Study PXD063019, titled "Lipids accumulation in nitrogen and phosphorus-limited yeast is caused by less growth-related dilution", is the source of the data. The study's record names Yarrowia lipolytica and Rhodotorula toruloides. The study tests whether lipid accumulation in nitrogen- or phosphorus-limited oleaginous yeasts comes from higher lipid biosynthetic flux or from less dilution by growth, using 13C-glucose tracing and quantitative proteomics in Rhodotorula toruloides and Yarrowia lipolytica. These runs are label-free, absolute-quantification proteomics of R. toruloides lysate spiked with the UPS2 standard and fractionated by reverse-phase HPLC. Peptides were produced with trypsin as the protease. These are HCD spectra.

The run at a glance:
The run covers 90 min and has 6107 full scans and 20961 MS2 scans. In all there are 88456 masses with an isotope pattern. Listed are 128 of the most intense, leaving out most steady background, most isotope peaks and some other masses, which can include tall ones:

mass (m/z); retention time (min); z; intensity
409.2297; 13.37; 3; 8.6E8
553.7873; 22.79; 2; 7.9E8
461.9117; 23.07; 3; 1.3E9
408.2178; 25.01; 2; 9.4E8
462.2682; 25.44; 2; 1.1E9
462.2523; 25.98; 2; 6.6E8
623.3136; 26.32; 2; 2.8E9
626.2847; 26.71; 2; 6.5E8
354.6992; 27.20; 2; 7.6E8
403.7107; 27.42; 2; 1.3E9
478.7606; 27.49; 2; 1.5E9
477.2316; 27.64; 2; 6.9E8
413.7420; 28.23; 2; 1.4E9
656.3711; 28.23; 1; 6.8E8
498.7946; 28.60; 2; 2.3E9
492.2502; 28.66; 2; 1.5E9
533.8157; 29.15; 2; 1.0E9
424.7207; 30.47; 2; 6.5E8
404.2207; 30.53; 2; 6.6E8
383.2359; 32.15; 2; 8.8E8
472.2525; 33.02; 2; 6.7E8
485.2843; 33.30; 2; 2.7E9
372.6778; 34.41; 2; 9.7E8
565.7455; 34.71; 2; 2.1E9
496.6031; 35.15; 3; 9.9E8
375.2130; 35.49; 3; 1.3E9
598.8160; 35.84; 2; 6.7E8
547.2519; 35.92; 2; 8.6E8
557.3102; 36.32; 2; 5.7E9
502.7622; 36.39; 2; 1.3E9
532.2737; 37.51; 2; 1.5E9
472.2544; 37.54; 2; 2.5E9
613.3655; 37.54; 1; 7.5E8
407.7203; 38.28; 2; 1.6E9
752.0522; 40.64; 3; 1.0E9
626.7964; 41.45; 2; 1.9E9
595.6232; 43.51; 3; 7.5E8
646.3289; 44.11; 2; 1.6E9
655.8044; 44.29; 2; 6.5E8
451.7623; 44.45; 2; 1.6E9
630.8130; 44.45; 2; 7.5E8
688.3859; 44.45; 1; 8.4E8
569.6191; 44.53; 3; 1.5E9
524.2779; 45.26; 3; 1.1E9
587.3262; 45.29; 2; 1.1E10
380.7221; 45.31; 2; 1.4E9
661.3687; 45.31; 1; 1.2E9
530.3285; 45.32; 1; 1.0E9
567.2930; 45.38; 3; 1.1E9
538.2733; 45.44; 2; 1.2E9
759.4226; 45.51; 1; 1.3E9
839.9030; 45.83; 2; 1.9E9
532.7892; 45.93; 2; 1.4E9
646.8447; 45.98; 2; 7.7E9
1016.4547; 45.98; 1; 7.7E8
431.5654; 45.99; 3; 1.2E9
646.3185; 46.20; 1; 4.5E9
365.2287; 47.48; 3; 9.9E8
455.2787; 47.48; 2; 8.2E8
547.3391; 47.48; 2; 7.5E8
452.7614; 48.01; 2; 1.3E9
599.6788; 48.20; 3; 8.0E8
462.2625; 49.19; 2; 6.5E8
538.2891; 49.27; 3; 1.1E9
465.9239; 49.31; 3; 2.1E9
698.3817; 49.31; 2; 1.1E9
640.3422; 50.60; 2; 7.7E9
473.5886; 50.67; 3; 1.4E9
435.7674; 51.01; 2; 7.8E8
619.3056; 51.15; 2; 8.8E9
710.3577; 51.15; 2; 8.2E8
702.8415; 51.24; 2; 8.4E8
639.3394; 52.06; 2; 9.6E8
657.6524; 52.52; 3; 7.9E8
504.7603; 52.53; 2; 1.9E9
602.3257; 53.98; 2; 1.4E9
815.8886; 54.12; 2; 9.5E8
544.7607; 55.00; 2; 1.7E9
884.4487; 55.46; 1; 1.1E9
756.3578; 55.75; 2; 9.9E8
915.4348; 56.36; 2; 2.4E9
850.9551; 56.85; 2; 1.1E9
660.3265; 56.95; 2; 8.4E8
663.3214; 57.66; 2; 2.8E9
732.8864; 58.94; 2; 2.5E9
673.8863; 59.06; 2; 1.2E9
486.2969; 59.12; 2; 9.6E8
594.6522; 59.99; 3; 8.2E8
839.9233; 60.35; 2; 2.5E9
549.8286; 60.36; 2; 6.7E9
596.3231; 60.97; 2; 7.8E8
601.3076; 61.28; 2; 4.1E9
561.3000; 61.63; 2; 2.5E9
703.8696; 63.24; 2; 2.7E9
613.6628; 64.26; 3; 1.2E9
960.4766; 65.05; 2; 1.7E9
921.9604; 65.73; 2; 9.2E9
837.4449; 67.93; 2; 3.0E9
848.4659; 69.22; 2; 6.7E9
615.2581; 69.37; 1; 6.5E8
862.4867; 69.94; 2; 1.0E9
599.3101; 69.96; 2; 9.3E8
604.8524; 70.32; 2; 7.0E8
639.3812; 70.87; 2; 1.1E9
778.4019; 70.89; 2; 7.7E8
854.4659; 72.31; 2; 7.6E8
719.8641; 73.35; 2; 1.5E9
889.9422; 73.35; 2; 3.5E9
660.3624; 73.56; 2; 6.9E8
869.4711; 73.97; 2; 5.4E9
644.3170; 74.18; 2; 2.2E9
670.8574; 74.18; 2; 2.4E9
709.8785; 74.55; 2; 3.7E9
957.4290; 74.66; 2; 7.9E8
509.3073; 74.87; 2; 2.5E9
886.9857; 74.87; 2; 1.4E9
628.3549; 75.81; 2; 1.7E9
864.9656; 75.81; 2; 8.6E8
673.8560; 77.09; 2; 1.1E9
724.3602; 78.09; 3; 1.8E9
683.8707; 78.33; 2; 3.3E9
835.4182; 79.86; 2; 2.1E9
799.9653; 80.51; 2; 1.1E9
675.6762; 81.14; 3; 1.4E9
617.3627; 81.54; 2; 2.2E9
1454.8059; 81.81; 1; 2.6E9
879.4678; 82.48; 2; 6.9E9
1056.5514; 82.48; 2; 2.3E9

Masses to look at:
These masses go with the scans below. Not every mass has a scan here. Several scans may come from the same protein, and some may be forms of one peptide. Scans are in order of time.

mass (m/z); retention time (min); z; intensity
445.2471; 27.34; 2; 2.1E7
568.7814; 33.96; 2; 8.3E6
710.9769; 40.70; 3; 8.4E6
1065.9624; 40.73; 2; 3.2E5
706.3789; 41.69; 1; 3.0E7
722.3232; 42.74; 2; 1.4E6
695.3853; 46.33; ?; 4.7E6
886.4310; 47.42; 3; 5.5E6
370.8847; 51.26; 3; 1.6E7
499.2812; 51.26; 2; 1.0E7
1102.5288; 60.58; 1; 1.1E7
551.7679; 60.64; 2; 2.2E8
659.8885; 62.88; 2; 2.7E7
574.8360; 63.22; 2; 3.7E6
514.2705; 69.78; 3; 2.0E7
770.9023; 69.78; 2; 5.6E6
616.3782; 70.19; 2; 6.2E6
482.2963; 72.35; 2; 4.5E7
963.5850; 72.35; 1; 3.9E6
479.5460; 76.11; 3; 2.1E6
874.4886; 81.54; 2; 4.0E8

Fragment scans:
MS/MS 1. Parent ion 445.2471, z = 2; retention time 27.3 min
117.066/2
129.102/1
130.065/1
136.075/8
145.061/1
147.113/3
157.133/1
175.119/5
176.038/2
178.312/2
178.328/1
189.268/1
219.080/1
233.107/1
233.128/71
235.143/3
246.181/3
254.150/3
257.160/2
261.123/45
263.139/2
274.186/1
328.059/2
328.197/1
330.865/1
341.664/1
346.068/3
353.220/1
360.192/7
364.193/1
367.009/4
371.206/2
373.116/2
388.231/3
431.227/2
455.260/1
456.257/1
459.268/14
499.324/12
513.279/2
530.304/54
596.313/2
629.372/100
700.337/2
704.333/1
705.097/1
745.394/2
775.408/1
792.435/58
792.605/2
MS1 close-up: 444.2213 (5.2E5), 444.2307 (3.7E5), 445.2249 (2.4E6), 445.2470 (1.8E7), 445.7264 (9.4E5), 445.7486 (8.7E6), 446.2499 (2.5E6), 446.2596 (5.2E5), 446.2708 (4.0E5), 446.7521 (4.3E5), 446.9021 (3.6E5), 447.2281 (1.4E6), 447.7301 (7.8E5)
Rank 1: PYVAANVR (very high, 99%)
Peak annotations:
136.075 → Y immonium
175.119 → y1
233.128 → a2
235.143 → internal YV-CO
257.160 → y2-NH3
261.123 → b2
263.139 → internal YV
274.186 → y2
360.192 → b3
371.206 → y3-NH3
388.231 → y3
431.227 → b4
459.268 → y4
513.279 → y5-NH3
530.304 → y5
629.372 → y6
775.408 → y7-NH3
792.435 → y7

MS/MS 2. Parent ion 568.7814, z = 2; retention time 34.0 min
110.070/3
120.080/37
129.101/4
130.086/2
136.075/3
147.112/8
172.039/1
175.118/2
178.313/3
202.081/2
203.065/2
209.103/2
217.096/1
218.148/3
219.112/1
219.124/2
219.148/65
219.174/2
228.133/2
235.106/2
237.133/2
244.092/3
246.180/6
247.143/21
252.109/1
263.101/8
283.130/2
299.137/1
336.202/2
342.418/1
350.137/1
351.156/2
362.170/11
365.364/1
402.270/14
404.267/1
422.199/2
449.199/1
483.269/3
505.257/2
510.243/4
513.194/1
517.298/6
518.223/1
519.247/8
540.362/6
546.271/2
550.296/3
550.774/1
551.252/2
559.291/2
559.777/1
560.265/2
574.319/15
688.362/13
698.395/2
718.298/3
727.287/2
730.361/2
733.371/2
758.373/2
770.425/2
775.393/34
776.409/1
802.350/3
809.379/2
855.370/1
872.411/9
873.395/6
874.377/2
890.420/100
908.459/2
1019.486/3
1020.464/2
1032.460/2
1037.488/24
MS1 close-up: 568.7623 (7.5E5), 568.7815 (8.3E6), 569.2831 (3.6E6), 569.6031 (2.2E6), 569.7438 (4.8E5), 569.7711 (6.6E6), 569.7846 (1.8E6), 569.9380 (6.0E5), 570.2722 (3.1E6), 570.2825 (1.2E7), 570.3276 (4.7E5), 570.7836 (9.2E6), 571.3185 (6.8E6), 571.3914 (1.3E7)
Rank 1: VFDSNGDGVVK (very high, 99%)
Peak annotations:
120.080 → F immonium
129.101 → y1-H2O
130.086 → y1-NH3
147.112 → y1
202.081 → internal SN
203.065 → internal DS
219.148 → a2
235.106 → internal FD-CO
246.180 → y2
247.143 → b2
263.101 → internal FD
362.170 → b3
402.270 → y4
449.199 → b4
510.243 → y10-H2O 2+
517.298 → y5
519.247 → y10 2+
559.777 → precursor-H2O 2+
560.265 → precursor-NH3 2+
574.319 → y6
688.362 → y7
758.373 → y8-NH3
775.393 → y8
872.411 → y9-H2O
873.395 → y9-NH3
890.420 → y9
1019.486 → y10-H2O
1020.464 → y10-NH3
1037.488 → y10

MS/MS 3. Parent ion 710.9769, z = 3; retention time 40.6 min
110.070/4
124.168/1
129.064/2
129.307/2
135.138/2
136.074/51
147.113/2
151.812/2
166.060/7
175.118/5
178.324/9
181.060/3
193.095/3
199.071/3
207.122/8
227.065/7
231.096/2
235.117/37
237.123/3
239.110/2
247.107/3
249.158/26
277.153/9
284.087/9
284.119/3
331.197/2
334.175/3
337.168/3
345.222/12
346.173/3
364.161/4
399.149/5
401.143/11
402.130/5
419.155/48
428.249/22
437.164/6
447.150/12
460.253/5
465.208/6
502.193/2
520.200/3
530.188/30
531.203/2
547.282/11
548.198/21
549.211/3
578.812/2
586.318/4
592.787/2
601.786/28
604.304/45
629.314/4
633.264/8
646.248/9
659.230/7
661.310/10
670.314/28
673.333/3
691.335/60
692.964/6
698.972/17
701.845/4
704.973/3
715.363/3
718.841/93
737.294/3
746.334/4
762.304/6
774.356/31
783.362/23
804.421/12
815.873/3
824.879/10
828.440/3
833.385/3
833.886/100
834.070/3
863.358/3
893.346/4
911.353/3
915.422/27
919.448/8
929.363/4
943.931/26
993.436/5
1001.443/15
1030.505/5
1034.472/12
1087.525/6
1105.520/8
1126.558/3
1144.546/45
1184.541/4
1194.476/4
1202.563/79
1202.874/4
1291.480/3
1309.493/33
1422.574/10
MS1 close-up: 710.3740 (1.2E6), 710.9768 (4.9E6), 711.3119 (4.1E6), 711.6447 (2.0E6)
Rank 1: EN(deam)GYTEPHPADDLSGSDVAR (high, 90%)
Peak annotations:
110.070 → H immonium
136.074 → Y immonium
175.118 → y1
207.122 → internal PH-CO
227.065 → b2-H2O
231.096 → internal TE
235.117 → internal PH
284.087 → b3-H2O
337.168 → y7-H2O 2+
345.222 → y3
346.173 → y7 2+
364.161 → internal EPH
399.149 → internal PADD
437.164 → internal N(deam)GYT
447.150 → b4-H2O
460.253 → y4
465.208 → internal TEPH
547.282 → y5
548.198 → b5-H2O
601.786 → y12 2+
604.304 → y6
633.264 → internal PHPADD
661.310 → y13-H2O 2+
670.314 → y13 2+
691.335 → y7
704.973 → precursor-H2O 3+
718.841 → y14 2+
774.356 → y15-H2O 2+
783.362 → y15 2+
804.421 → y8
824.879 → y16-H2O 2+
833.886 → y16 2+
911.353 → b8-H2O
915.422 → y17 2+
919.448 → y9
929.363 → b8
943.931 → y18 2+
1001.443 → y19 2+
1034.472 → y10
1105.520 → y11
1194.476 → b11-H2O
1202.563 → y12
1309.493 → b12-H2O
1422.574 → b13-H2O

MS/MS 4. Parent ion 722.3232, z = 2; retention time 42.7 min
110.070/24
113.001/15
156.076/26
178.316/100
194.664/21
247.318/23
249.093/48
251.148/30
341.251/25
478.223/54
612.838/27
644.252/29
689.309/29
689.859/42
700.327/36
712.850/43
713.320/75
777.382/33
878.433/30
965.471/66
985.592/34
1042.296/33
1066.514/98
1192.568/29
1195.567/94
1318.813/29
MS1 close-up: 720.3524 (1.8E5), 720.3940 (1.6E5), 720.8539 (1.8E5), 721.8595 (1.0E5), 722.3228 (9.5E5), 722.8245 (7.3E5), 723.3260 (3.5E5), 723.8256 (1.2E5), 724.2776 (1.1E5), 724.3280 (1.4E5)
Rank 1: M(ox)TETSTWLESSR (very high, 99%)
Peak annotations:
249.093 → b2
478.223 → y4
713.320 → precursor-H2O 2+
777.382 → y6
878.433 → y7
965.471 → y8
1066.514 → y9
1195.567 → y10

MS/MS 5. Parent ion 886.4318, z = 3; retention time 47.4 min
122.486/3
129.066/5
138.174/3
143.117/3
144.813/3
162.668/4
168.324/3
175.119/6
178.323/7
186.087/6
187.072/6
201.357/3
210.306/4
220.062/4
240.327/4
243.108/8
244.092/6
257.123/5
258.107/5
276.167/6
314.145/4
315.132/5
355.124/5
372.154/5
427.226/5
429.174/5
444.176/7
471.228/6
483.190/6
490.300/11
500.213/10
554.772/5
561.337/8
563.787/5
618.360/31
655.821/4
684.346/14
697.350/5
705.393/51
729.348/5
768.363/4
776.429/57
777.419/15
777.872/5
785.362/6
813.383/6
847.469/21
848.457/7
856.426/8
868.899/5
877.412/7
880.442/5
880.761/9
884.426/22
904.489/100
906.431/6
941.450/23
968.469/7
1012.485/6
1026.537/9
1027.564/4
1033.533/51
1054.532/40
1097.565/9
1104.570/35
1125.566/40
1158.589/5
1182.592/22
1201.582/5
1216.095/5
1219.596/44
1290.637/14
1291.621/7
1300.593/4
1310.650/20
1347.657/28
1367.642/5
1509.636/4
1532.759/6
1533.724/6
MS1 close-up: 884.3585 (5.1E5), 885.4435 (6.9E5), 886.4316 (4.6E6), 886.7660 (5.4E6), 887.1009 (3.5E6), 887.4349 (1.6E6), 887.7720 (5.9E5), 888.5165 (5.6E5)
Rank 1: GGIDGDRNVGLAGQGADAEGAASGATLTR (very high, 99%)
Peak annotations:
129.066 → internal AG
175.119 → y1
186.087 → internal GQ
187.072 → internal AD
243.108 → internal GQG
244.092 → internal GAD
258.107 → internal ADA
276.167 → y2
314.145 → internal AGQG
315.132 → internal GADA
372.154 → internal QGAD
471.228 → b10 2+
490.300 → y4
554.772 → b12-NH3 2+
561.337 → y5
618.360 → y6
684.346 → b15 2+
705.393 → y7
768.363 → b17-H2O 2+
776.429 → y8
785.362 → b8
847.469 → y9
856.426 → a9
868.899 → b19-NH3 2+
877.412 → b19 2+
880.442 → precursor-H2O 3+
880.761 → precursor-NH3 3+
884.426 → b9
904.489 → y10
941.450 → b10
1026.537 → a11
1033.533 → y11
1054.532 → b11
1104.570 → y12
1125.566 → b12
1182.592 → b13
1201.582 → y13-H2O
1219.596 → y13
1290.637 → y14
1310.650 → b14
1347.657 → y15

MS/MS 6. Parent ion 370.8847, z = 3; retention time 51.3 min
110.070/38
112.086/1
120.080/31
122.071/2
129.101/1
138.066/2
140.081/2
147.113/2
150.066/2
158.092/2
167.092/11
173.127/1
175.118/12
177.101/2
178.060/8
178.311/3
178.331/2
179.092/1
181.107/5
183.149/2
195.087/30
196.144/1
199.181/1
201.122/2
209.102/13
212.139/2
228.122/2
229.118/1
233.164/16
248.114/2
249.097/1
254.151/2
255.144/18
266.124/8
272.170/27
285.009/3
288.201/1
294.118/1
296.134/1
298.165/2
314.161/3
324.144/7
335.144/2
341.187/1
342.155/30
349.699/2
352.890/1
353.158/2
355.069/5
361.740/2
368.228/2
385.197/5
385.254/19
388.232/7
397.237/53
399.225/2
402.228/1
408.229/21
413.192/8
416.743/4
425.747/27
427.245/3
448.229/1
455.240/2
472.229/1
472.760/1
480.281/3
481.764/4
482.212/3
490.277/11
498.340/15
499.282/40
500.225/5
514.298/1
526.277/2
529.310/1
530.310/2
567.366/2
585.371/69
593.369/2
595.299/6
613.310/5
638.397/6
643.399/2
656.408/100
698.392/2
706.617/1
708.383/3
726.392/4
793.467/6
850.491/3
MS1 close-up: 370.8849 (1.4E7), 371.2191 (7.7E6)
Rank 1: LFGHASILPR (very high, 99%)
Peak annotations:
110.070 → H immonium
112.086 → R-NH3 immonium
120.080 → F immonium
158.092 → y1-NH3
167.092 → internal GH-CO
173.127 → internal SI-CO
175.118 → y1
181.107 → internal HA-CO
195.087 → internal GH
201.122 → internal SI
209.102 → internal HA
228.122 → b4 2+
233.164 → a2
255.144 → y2-NH3
266.124 → internal GHA
272.170 → y2
296.134 → internal HAS
342.155 → internal FGH
353.158 → internal GHAS
368.228 → y3-NH3
385.254 → y3
388.232 → y7-H2O 2+
397.237 → y7 2+
413.192 → internal FGHA
416.743 → y8-H2O 2+
425.747 → y8 2+
427.245 → a4
455.240 → b4
490.277 → y9-H2O 2+
498.340 → y4
499.282 → y9 2+
526.277 → b5
567.366 → y5-H2O
585.371 → y5
595.299 → b6-H2O
613.310 → b6
638.397 → y6-H2O
656.408 → y6
708.383 → b7-H2O
726.392 → b7
793.467 → y7
850.491 → y8

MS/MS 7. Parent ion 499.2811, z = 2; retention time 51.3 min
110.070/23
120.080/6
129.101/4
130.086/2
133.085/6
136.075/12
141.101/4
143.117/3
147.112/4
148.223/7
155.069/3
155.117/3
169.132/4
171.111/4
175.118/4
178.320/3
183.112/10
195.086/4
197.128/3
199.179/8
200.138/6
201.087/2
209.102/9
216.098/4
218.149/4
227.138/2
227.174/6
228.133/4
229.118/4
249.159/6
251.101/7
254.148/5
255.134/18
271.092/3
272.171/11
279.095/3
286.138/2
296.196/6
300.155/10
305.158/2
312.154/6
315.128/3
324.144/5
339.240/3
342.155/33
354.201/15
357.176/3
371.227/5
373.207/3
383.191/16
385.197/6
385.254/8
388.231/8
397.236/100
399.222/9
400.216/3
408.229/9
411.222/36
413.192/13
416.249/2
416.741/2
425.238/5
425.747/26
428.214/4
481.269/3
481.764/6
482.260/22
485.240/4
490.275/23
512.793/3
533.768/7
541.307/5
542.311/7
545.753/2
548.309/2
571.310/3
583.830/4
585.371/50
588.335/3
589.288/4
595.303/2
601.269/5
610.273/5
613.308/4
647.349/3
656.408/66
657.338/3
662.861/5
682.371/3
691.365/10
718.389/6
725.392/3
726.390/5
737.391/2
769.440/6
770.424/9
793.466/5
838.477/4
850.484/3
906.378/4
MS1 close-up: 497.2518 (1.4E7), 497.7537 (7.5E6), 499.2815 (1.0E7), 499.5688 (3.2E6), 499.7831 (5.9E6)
Relative to scan 6, the neutral mass is about 113.08 Da lighter. The two peak together, so the shorter may have broken off the longer in the ion source. Shared peaks include that scan's y2, y3, y5, y6, y7, y7 2+, y8 and y8 2+. Moved by the same mass: scan 6's b4 to 342.155 (b3 here), b5 to 413.192 (b4 here), b7 to 613.308 (b6 here).
Rank 1: FGHASILPR (very high, 99%)
Peak annotations:
110.070 → H immonium
120.080 → F immonium
175.118 → y1
195.086 → internal GH
199.179 → internal IL-CO
209.102 → internal HA
227.174 → internal IL
272.171 → y2
324.144 → b3-H2O
342.155 → b3
385.197 → a4
385.254 → y3
388.231 → y7-H2O 2+
397.236 → y7 2+
413.192 → b4
416.741 → y8-H2O 2+
425.747 → y8 2+
490.275 → precursor-H2O 2+
585.371 → y5
595.303 → b6-H2O
613.308 → b6
656.408 → y6
726.390 → b7
793.466 → y7
850.484 → y8

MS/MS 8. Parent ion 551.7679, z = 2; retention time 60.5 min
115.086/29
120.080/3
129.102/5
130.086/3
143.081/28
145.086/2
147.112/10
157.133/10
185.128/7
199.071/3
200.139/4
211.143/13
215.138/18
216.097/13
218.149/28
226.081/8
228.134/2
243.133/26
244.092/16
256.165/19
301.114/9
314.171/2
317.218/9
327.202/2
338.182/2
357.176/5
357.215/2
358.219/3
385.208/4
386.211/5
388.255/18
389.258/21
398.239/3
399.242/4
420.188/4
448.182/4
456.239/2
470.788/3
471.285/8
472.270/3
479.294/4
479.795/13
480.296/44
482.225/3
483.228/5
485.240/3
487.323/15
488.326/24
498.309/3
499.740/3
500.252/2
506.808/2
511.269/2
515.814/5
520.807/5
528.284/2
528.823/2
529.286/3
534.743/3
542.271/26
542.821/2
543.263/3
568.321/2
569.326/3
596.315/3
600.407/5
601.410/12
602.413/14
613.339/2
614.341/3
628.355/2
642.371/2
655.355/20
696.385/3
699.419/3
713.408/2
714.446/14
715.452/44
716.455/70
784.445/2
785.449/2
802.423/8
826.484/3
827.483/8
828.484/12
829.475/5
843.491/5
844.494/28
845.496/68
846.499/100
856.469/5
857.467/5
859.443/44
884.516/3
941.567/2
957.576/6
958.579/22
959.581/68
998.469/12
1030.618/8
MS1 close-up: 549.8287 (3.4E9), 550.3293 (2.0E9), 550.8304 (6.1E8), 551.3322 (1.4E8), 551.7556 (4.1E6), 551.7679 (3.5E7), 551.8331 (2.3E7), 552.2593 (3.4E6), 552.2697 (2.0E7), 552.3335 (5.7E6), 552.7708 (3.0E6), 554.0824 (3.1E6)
Rank 1: NEGFIGFYR (high, 85%)
Peak annotations:
120.080 → F immonium
216.097 → a2
226.081 → b2-H2O
244.092 → b2
301.114 → b3
338.182 → y2
420.188 → a4
448.182 → b4
542.271 → y4
655.355 → y5
802.423 → y6
859.443 → y7

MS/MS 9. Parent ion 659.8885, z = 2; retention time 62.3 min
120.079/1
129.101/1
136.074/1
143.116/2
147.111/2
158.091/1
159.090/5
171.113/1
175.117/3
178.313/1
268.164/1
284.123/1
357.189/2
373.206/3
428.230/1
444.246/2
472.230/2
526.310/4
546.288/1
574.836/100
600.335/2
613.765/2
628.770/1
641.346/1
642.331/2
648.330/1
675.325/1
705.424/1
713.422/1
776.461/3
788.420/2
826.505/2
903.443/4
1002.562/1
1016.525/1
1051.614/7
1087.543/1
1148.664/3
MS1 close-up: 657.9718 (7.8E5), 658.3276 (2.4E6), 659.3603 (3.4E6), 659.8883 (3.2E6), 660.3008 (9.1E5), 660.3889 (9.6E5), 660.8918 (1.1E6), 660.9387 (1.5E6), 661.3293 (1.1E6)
Rank 1: GLPPQLIGVAPEK (very high, 99%)
Peak annotations:
129.101 → y1-H2O
143.116 → a2
147.111 → y1
171.113 → b2
268.164 → b3
373.206 → y3
444.246 → y4
526.310 → y10 2+
574.836 → y11 2+
600.335 → y6
713.422 → y7
776.461 → b8
826.505 → y8
1051.614 → y10
1148.664 → y11

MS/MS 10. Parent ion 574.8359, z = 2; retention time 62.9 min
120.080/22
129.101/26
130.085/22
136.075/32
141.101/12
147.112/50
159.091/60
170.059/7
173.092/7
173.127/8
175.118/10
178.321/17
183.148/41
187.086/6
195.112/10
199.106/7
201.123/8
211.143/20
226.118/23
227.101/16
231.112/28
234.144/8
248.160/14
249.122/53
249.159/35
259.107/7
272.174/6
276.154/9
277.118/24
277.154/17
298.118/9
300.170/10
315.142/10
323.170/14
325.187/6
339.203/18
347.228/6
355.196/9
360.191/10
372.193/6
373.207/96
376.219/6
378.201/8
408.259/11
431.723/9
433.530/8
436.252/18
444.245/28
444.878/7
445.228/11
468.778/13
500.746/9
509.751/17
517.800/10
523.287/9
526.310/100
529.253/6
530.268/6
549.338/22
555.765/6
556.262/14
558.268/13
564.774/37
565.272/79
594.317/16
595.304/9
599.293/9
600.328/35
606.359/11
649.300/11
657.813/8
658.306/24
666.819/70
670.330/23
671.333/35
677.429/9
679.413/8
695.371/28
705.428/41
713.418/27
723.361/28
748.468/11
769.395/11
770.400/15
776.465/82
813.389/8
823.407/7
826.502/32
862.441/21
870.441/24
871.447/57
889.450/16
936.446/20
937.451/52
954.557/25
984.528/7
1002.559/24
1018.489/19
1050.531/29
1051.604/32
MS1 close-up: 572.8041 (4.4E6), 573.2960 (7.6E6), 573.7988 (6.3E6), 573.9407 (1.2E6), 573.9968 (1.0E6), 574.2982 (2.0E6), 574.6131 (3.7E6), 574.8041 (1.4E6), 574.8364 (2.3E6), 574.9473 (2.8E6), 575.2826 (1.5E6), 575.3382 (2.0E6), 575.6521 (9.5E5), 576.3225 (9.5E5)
Compared with scan 9, this peptide measures about 170.11 Da lighter. The peaks in common include scan 9's y1, y3, y4, y6, y7, y8, y10 and y10 2+. Shifted by that mass: scan 9's b8 to 606.359 (b6 here).
Rank 1: PPQLIGVAPEK (very high, 99%)
Peak annotations:
129.101 → y1-H2O
130.085 → y1-NH3
147.112 → y1
195.112 → b2
276.154 → y2
323.170 → b3
325.187 → internal GVAP
339.203 → internal PQL
355.196 → y3-H2O
373.207 → y3
408.259 → a4
436.252 → b4
444.245 → y4
468.778 → y9-H2O 2+
517.800 → y10-NH3 2+
526.310 → y10 2+
549.338 → b5
600.328 → y6
606.359 → b6
677.429 → a7
705.428 → b7
713.418 → y7
748.468 → a8
776.465 → b8
826.502 → y8
954.557 → y9
1002.559 → b10
1051.604 → y10

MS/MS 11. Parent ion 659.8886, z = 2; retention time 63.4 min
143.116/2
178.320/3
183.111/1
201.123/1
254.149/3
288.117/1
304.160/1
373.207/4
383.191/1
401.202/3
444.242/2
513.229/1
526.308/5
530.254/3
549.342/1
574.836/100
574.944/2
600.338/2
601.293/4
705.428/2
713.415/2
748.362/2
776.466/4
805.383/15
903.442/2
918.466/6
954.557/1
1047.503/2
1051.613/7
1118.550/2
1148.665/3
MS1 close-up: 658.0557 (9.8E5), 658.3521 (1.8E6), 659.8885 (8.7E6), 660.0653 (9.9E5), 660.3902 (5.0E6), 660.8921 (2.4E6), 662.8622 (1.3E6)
Same precursor as scan 9. Recurring here: scan 9's y3, y4, y6, y7, y10, y10 2+, y11 and y11 2+.
Rank 1: GLPPQLIGVAPEK (very high, 99%)
Peak annotations:
143.116 → a2
373.207 → y3
444.242 → y4
526.308 → y10 2+
549.342 → internal PPQLI
574.836 → y11 2+
600.338 → y6
713.415 → y7
776.466 → b8
954.557 → y9
1051.613 → y10
1148.665 → y11

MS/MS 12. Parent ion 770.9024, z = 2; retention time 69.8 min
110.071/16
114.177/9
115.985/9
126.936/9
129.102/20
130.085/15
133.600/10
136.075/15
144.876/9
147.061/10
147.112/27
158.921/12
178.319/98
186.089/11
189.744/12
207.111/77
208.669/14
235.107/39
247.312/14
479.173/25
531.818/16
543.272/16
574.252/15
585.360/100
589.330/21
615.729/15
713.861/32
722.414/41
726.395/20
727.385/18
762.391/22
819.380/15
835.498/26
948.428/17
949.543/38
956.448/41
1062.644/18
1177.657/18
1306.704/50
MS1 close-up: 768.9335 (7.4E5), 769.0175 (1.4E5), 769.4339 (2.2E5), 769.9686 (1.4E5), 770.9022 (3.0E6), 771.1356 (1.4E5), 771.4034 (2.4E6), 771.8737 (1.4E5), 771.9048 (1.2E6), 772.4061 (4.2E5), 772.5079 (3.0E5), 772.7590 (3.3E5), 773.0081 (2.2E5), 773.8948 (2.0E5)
Rank 1: SFEDLNLHPDLLK (very high, 99%)
Peak annotations:
110.071 → H immonium
129.102 → y1-H2O
130.085 → y1-NH3
147.112 → y1
207.111 → a2
235.107 → b2
479.173 → b4
531.818 → y9 2+
574.252 → b5-H2O
585.360 → y5
589.330 → y10 2+
722.414 → y6
727.385 → y12 2+
762.391 → precursor-NH3 2+
819.380 → b7
835.498 → y7
949.543 → y8
956.448 → b8
1177.657 → y10
1306.704 → y11

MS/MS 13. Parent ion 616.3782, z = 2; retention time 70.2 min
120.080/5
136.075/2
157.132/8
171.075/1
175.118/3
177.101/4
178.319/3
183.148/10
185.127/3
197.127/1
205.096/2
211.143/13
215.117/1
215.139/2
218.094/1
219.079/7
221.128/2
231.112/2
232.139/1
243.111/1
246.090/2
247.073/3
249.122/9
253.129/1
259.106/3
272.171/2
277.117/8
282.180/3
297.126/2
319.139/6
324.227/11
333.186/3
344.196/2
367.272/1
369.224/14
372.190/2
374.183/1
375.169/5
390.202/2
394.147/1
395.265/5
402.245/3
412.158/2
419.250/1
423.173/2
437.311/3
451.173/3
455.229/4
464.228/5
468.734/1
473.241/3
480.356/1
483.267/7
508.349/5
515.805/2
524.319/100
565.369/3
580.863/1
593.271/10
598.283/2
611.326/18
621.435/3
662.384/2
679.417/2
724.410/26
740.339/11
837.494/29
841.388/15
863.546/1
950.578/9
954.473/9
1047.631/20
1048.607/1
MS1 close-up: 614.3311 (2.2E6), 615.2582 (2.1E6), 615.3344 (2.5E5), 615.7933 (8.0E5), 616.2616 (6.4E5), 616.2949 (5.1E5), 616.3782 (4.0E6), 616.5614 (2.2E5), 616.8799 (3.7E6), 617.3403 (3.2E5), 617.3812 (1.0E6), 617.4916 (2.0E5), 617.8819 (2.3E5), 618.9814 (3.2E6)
Rank 1: ALPLLLQNPPR (very high, 99%)
Peak annotations:
157.132 → a2
175.118 → y1
183.148 → internal LP-CO
185.127 → b2
211.143 → internal LP
243.111 → internal QN
272.171 → y2
282.180 → b3
324.227 → internal LPL
367.272 → a4
369.224 → y3
395.265 → b4
419.250 → y7 2+
437.311 → internal LPLL
480.356 → a5
483.267 → y4
508.349 → b5
515.805 → y9-NH3 2+
524.319 → y9 2+
565.369 → internal PLLLQ
580.863 → y10 2+
611.326 → y5
621.435 → b6
679.417 → internal PLLLQN
724.410 → y6
837.494 → y7
950.578 → y8
1047.631 → y9
Looks chimeric with: EFLTFEMTGR, 2+, precursor 615.79. Ions: y2 232.139, b2 277.117, y3 333.186, b3 390.202, y4 464.228, y5 593.271, y6 740.339, y7 841.388, y8 954.473

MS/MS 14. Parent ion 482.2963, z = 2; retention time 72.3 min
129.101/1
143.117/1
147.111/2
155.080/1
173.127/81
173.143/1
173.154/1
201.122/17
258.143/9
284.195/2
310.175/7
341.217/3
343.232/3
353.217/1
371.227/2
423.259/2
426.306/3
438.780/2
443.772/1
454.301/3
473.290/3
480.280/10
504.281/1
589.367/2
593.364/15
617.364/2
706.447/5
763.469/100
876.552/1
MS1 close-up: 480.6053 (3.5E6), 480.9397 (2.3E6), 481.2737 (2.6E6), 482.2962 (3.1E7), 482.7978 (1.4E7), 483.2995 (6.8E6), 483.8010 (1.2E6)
Rank 1: SLGLLGLYK (very high, 99%)
Peak annotations:
129.101 → y1-H2O
147.111 → y1
173.127 → a2
201.122 → b2
258.143 → b3
284.195 → internal LGL
310.175 → y2
341.217 → internal GLLG
343.232 → a4
353.217 → b4-H2O
371.227 → b4
423.259 → y3
438.780 → y8 2+
473.290 → precursor-H2O 2+
480.280 → y4
593.364 → y5
706.447 → y6
763.469 → y7
876.552 → y8

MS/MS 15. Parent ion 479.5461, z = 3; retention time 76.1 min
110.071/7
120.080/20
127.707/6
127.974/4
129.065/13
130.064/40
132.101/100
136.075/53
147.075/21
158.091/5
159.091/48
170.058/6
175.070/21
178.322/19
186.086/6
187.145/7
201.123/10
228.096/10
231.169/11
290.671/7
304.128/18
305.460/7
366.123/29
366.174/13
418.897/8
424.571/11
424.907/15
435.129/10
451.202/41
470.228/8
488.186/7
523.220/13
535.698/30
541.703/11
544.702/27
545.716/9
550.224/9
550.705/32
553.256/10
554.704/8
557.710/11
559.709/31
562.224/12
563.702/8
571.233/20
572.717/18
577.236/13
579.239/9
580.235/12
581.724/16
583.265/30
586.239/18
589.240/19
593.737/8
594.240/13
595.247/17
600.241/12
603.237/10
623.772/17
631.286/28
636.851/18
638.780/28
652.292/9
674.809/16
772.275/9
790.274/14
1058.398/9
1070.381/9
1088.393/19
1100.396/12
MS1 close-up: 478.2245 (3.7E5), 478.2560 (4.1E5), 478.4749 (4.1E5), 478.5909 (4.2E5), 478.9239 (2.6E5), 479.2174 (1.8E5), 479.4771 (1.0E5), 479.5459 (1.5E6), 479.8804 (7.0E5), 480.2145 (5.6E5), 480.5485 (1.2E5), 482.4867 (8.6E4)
Rank 1: unknown

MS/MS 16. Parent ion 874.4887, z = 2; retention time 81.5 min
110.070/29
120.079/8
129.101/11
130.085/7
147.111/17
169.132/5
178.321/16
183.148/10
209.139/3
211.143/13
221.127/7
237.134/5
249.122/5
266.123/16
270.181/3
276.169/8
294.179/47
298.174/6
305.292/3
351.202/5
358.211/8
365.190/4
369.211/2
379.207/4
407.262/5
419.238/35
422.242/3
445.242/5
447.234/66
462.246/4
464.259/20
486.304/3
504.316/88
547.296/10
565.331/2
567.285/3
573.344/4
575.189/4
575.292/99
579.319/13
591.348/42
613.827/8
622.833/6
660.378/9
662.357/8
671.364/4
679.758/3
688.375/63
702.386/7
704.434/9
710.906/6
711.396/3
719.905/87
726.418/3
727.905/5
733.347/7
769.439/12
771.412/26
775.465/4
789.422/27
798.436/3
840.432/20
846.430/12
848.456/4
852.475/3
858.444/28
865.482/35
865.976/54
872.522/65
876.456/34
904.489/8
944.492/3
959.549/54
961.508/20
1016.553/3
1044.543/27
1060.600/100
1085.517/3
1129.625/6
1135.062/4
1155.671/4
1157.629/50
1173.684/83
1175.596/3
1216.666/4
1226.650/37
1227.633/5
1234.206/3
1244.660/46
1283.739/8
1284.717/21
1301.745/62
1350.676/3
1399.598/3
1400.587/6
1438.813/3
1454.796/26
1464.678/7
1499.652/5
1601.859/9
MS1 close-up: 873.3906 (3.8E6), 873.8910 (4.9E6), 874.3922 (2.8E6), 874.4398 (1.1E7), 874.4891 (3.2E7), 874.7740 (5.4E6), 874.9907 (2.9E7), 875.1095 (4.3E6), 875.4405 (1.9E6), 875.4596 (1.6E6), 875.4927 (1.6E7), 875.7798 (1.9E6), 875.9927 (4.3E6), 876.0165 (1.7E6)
Rank 1: (pyro)-QVVHQLTSPALSPLFK (very high, 99%)
Peak annotations:
110.070 → H immonium
120.079 → F immonium
129.101 → y1-H2O
130.085 → y1-NH3
147.111 → y1
183.148 → internal PL-CO
209.139 → internal VH-CO
211.143 → internal PL
237.134 → internal VH
266.123 → internal HQ
276.169 → y2-H2O
294.179 → y2
298.174 → internal LSP
358.211 → internal PLF
365.190 → internal VHQ
369.211 → internal SPAL
379.207 → internal HQL
407.262 → y3
419.238 → a4
445.242 → internal SPLF
447.234 → b4
464.259 → internal VVHQ
486.304 → y4-H2O
504.316 → y4
547.296 → a5
573.344 → y5-H2O
575.292 → b5
579.319 → b11 2+
591.348 → y5
613.827 → b12-H2O 2+
622.833 → b12 2+
660.378 → a6
662.357 → b13-H2O 2+
671.364 → b13 2+
688.375 → b6
704.434 → y6
710.906 → y13-H2O 2+
711.396 → y13-NH3 2+
719.905 → y13 2+
727.905 → b14 2+
769.439 → y14 2+
771.412 → b7-H2O
775.465 → y7
789.422 → b7
848.456 → a8
858.444 → b8-H2O
865.482 → precursor-H2O 2+
865.976 → precursor-NH3 2+
872.522 → y8
876.456 → b8
959.549 → y9
1016.553 → a10
1044.543 → b10
1060.600 → y10
1129.625 → a11
1155.671 → y11-H2O
1157.629 → b11
1173.684 → y11
1216.666 → a12
1226.650 → b12-H2O
1227.633 → b12-NH3
1244.660 → b12
1283.739 → y12-H2O
1284.717 → y12-NH3
1301.745 → y12
1438.813 → y13
1454.796 → b14
1601.859 → b15

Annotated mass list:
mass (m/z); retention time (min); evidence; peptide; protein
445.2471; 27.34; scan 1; PYVAANVR; Homoserine dehydrogenase (A0A0K3CD65)
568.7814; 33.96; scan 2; VFDSNGDGVVK; Mitochondrial aspartate-glutamate transporter AGC1 (A0A0K3CJZ1)
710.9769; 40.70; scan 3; EN(deam)GYTEPHPADDLSGSDVAR; Homoserine dehydrogenase (A0A0K3CD65)
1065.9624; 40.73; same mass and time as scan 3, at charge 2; EN(deam)GYTEPHPADDLSGSDVAR; Homoserine dehydrogenase (A0A0K3CD65)
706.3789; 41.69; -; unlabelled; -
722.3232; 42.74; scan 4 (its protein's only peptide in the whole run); M(ox)TETSTWLESSR; DNA polymerase alpha subunit B (A0A0K3C3I5) (rests on one peptide)
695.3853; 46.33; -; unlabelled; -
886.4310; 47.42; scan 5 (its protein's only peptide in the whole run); GGIDGDRNVGLAGQGADAEGAASGATLTR; BY PROTMAP: gi|472587919|gb|EMS25415.1| high-glucose-regulated protein 8 [Rhodosporidium toruloides NP11] gi|647401579|emb|CDR47920.1| RHTO0S15e03664g1_1 [Rhodosporidium toruloides] (A0A0K3CLQ6) (rests on one peptide)
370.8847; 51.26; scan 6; LFGHASILPR; Pyridoxamine 5'-phosphate oxidase putative domain-containing protein (A0A2S9ZX68)
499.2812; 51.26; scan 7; FGHASILPR; Pyridoxamine 5'-phosphate oxidase putative domain-containing protein (A0A2S9ZX68)
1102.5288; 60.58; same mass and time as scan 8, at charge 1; NEGFIGFYR; Mitochondrial aspartate-glutamate transporter AGC1 (A0A0K3CJZ1)
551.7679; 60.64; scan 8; NEGFIGFYR; Mitochondrial aspartate-glutamate transporter AGC1 (A0A0K3CJZ1)
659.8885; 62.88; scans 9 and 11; GLPPQLIGVAPEK; Mitochondrial aspartate-glutamate transporter AGC1 (A0A0K3CJZ1)
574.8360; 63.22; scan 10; PPQLIGVAPEK; Mitochondrial aspartate-glutamate transporter AGC1 (A0A0K3CJZ1)
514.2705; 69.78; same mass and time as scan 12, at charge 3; SFEDLNLHPDLLK; RNA helicase (A0A061AER2)
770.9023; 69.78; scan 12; SFEDLNLHPDLLK; RNA helicase (A0A061AER2)
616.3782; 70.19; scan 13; ALPLLLQNPPR; RNA helicase (A0A061AER2)
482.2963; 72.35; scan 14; SLGLLGLYK; Mitochondrial aspartate-glutamate transporter AGC1 (A0A0K3CJZ1)
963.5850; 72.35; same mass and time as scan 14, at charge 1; SLGLLGLYK; Mitochondrial aspartate-glutamate transporter AGC1 (A0A0K3CJZ1)
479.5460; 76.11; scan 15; unlabelled; -
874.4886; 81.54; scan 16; (pyro)-QVVHQLTSPALSPLFK; Homoserine dehydrogenase (A0A0K3CD65)

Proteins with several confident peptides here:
- Scans 1, 3 and 16: 3 peptides of Homoserine dehydrogenase (FGENESH: predicted gene_2.156, A0A0K3CD65). These scans cover residues 73-80, 153-168 and 359-378 of its 533 residues.
- Scans 2, 8, 9, 10, 11 and 14: 5 peptides of Mitochondrial aspartate-glutamate transporter AGC1 (FGENESH: predicted gene_9.465, A0A0K3CJZ1). These scans cover residues 131-141, 417-438 and 513-521 of its 693 residues.
- Scans 6 and 7: 2 peptides of Pyridoxamine 5'-phosphate oxidase putative domain-containing protein (AAT19DRAFT_11086, A0A2S9ZX68). These scans cover residues 96-105 of its 297 residues.
- Scans 12 and 13: 2 peptides of RNA helicase (RHTO0S_01e13058g, A0A061AER2). These scans cover residues 83-95 and 112-122 of its 476 residues.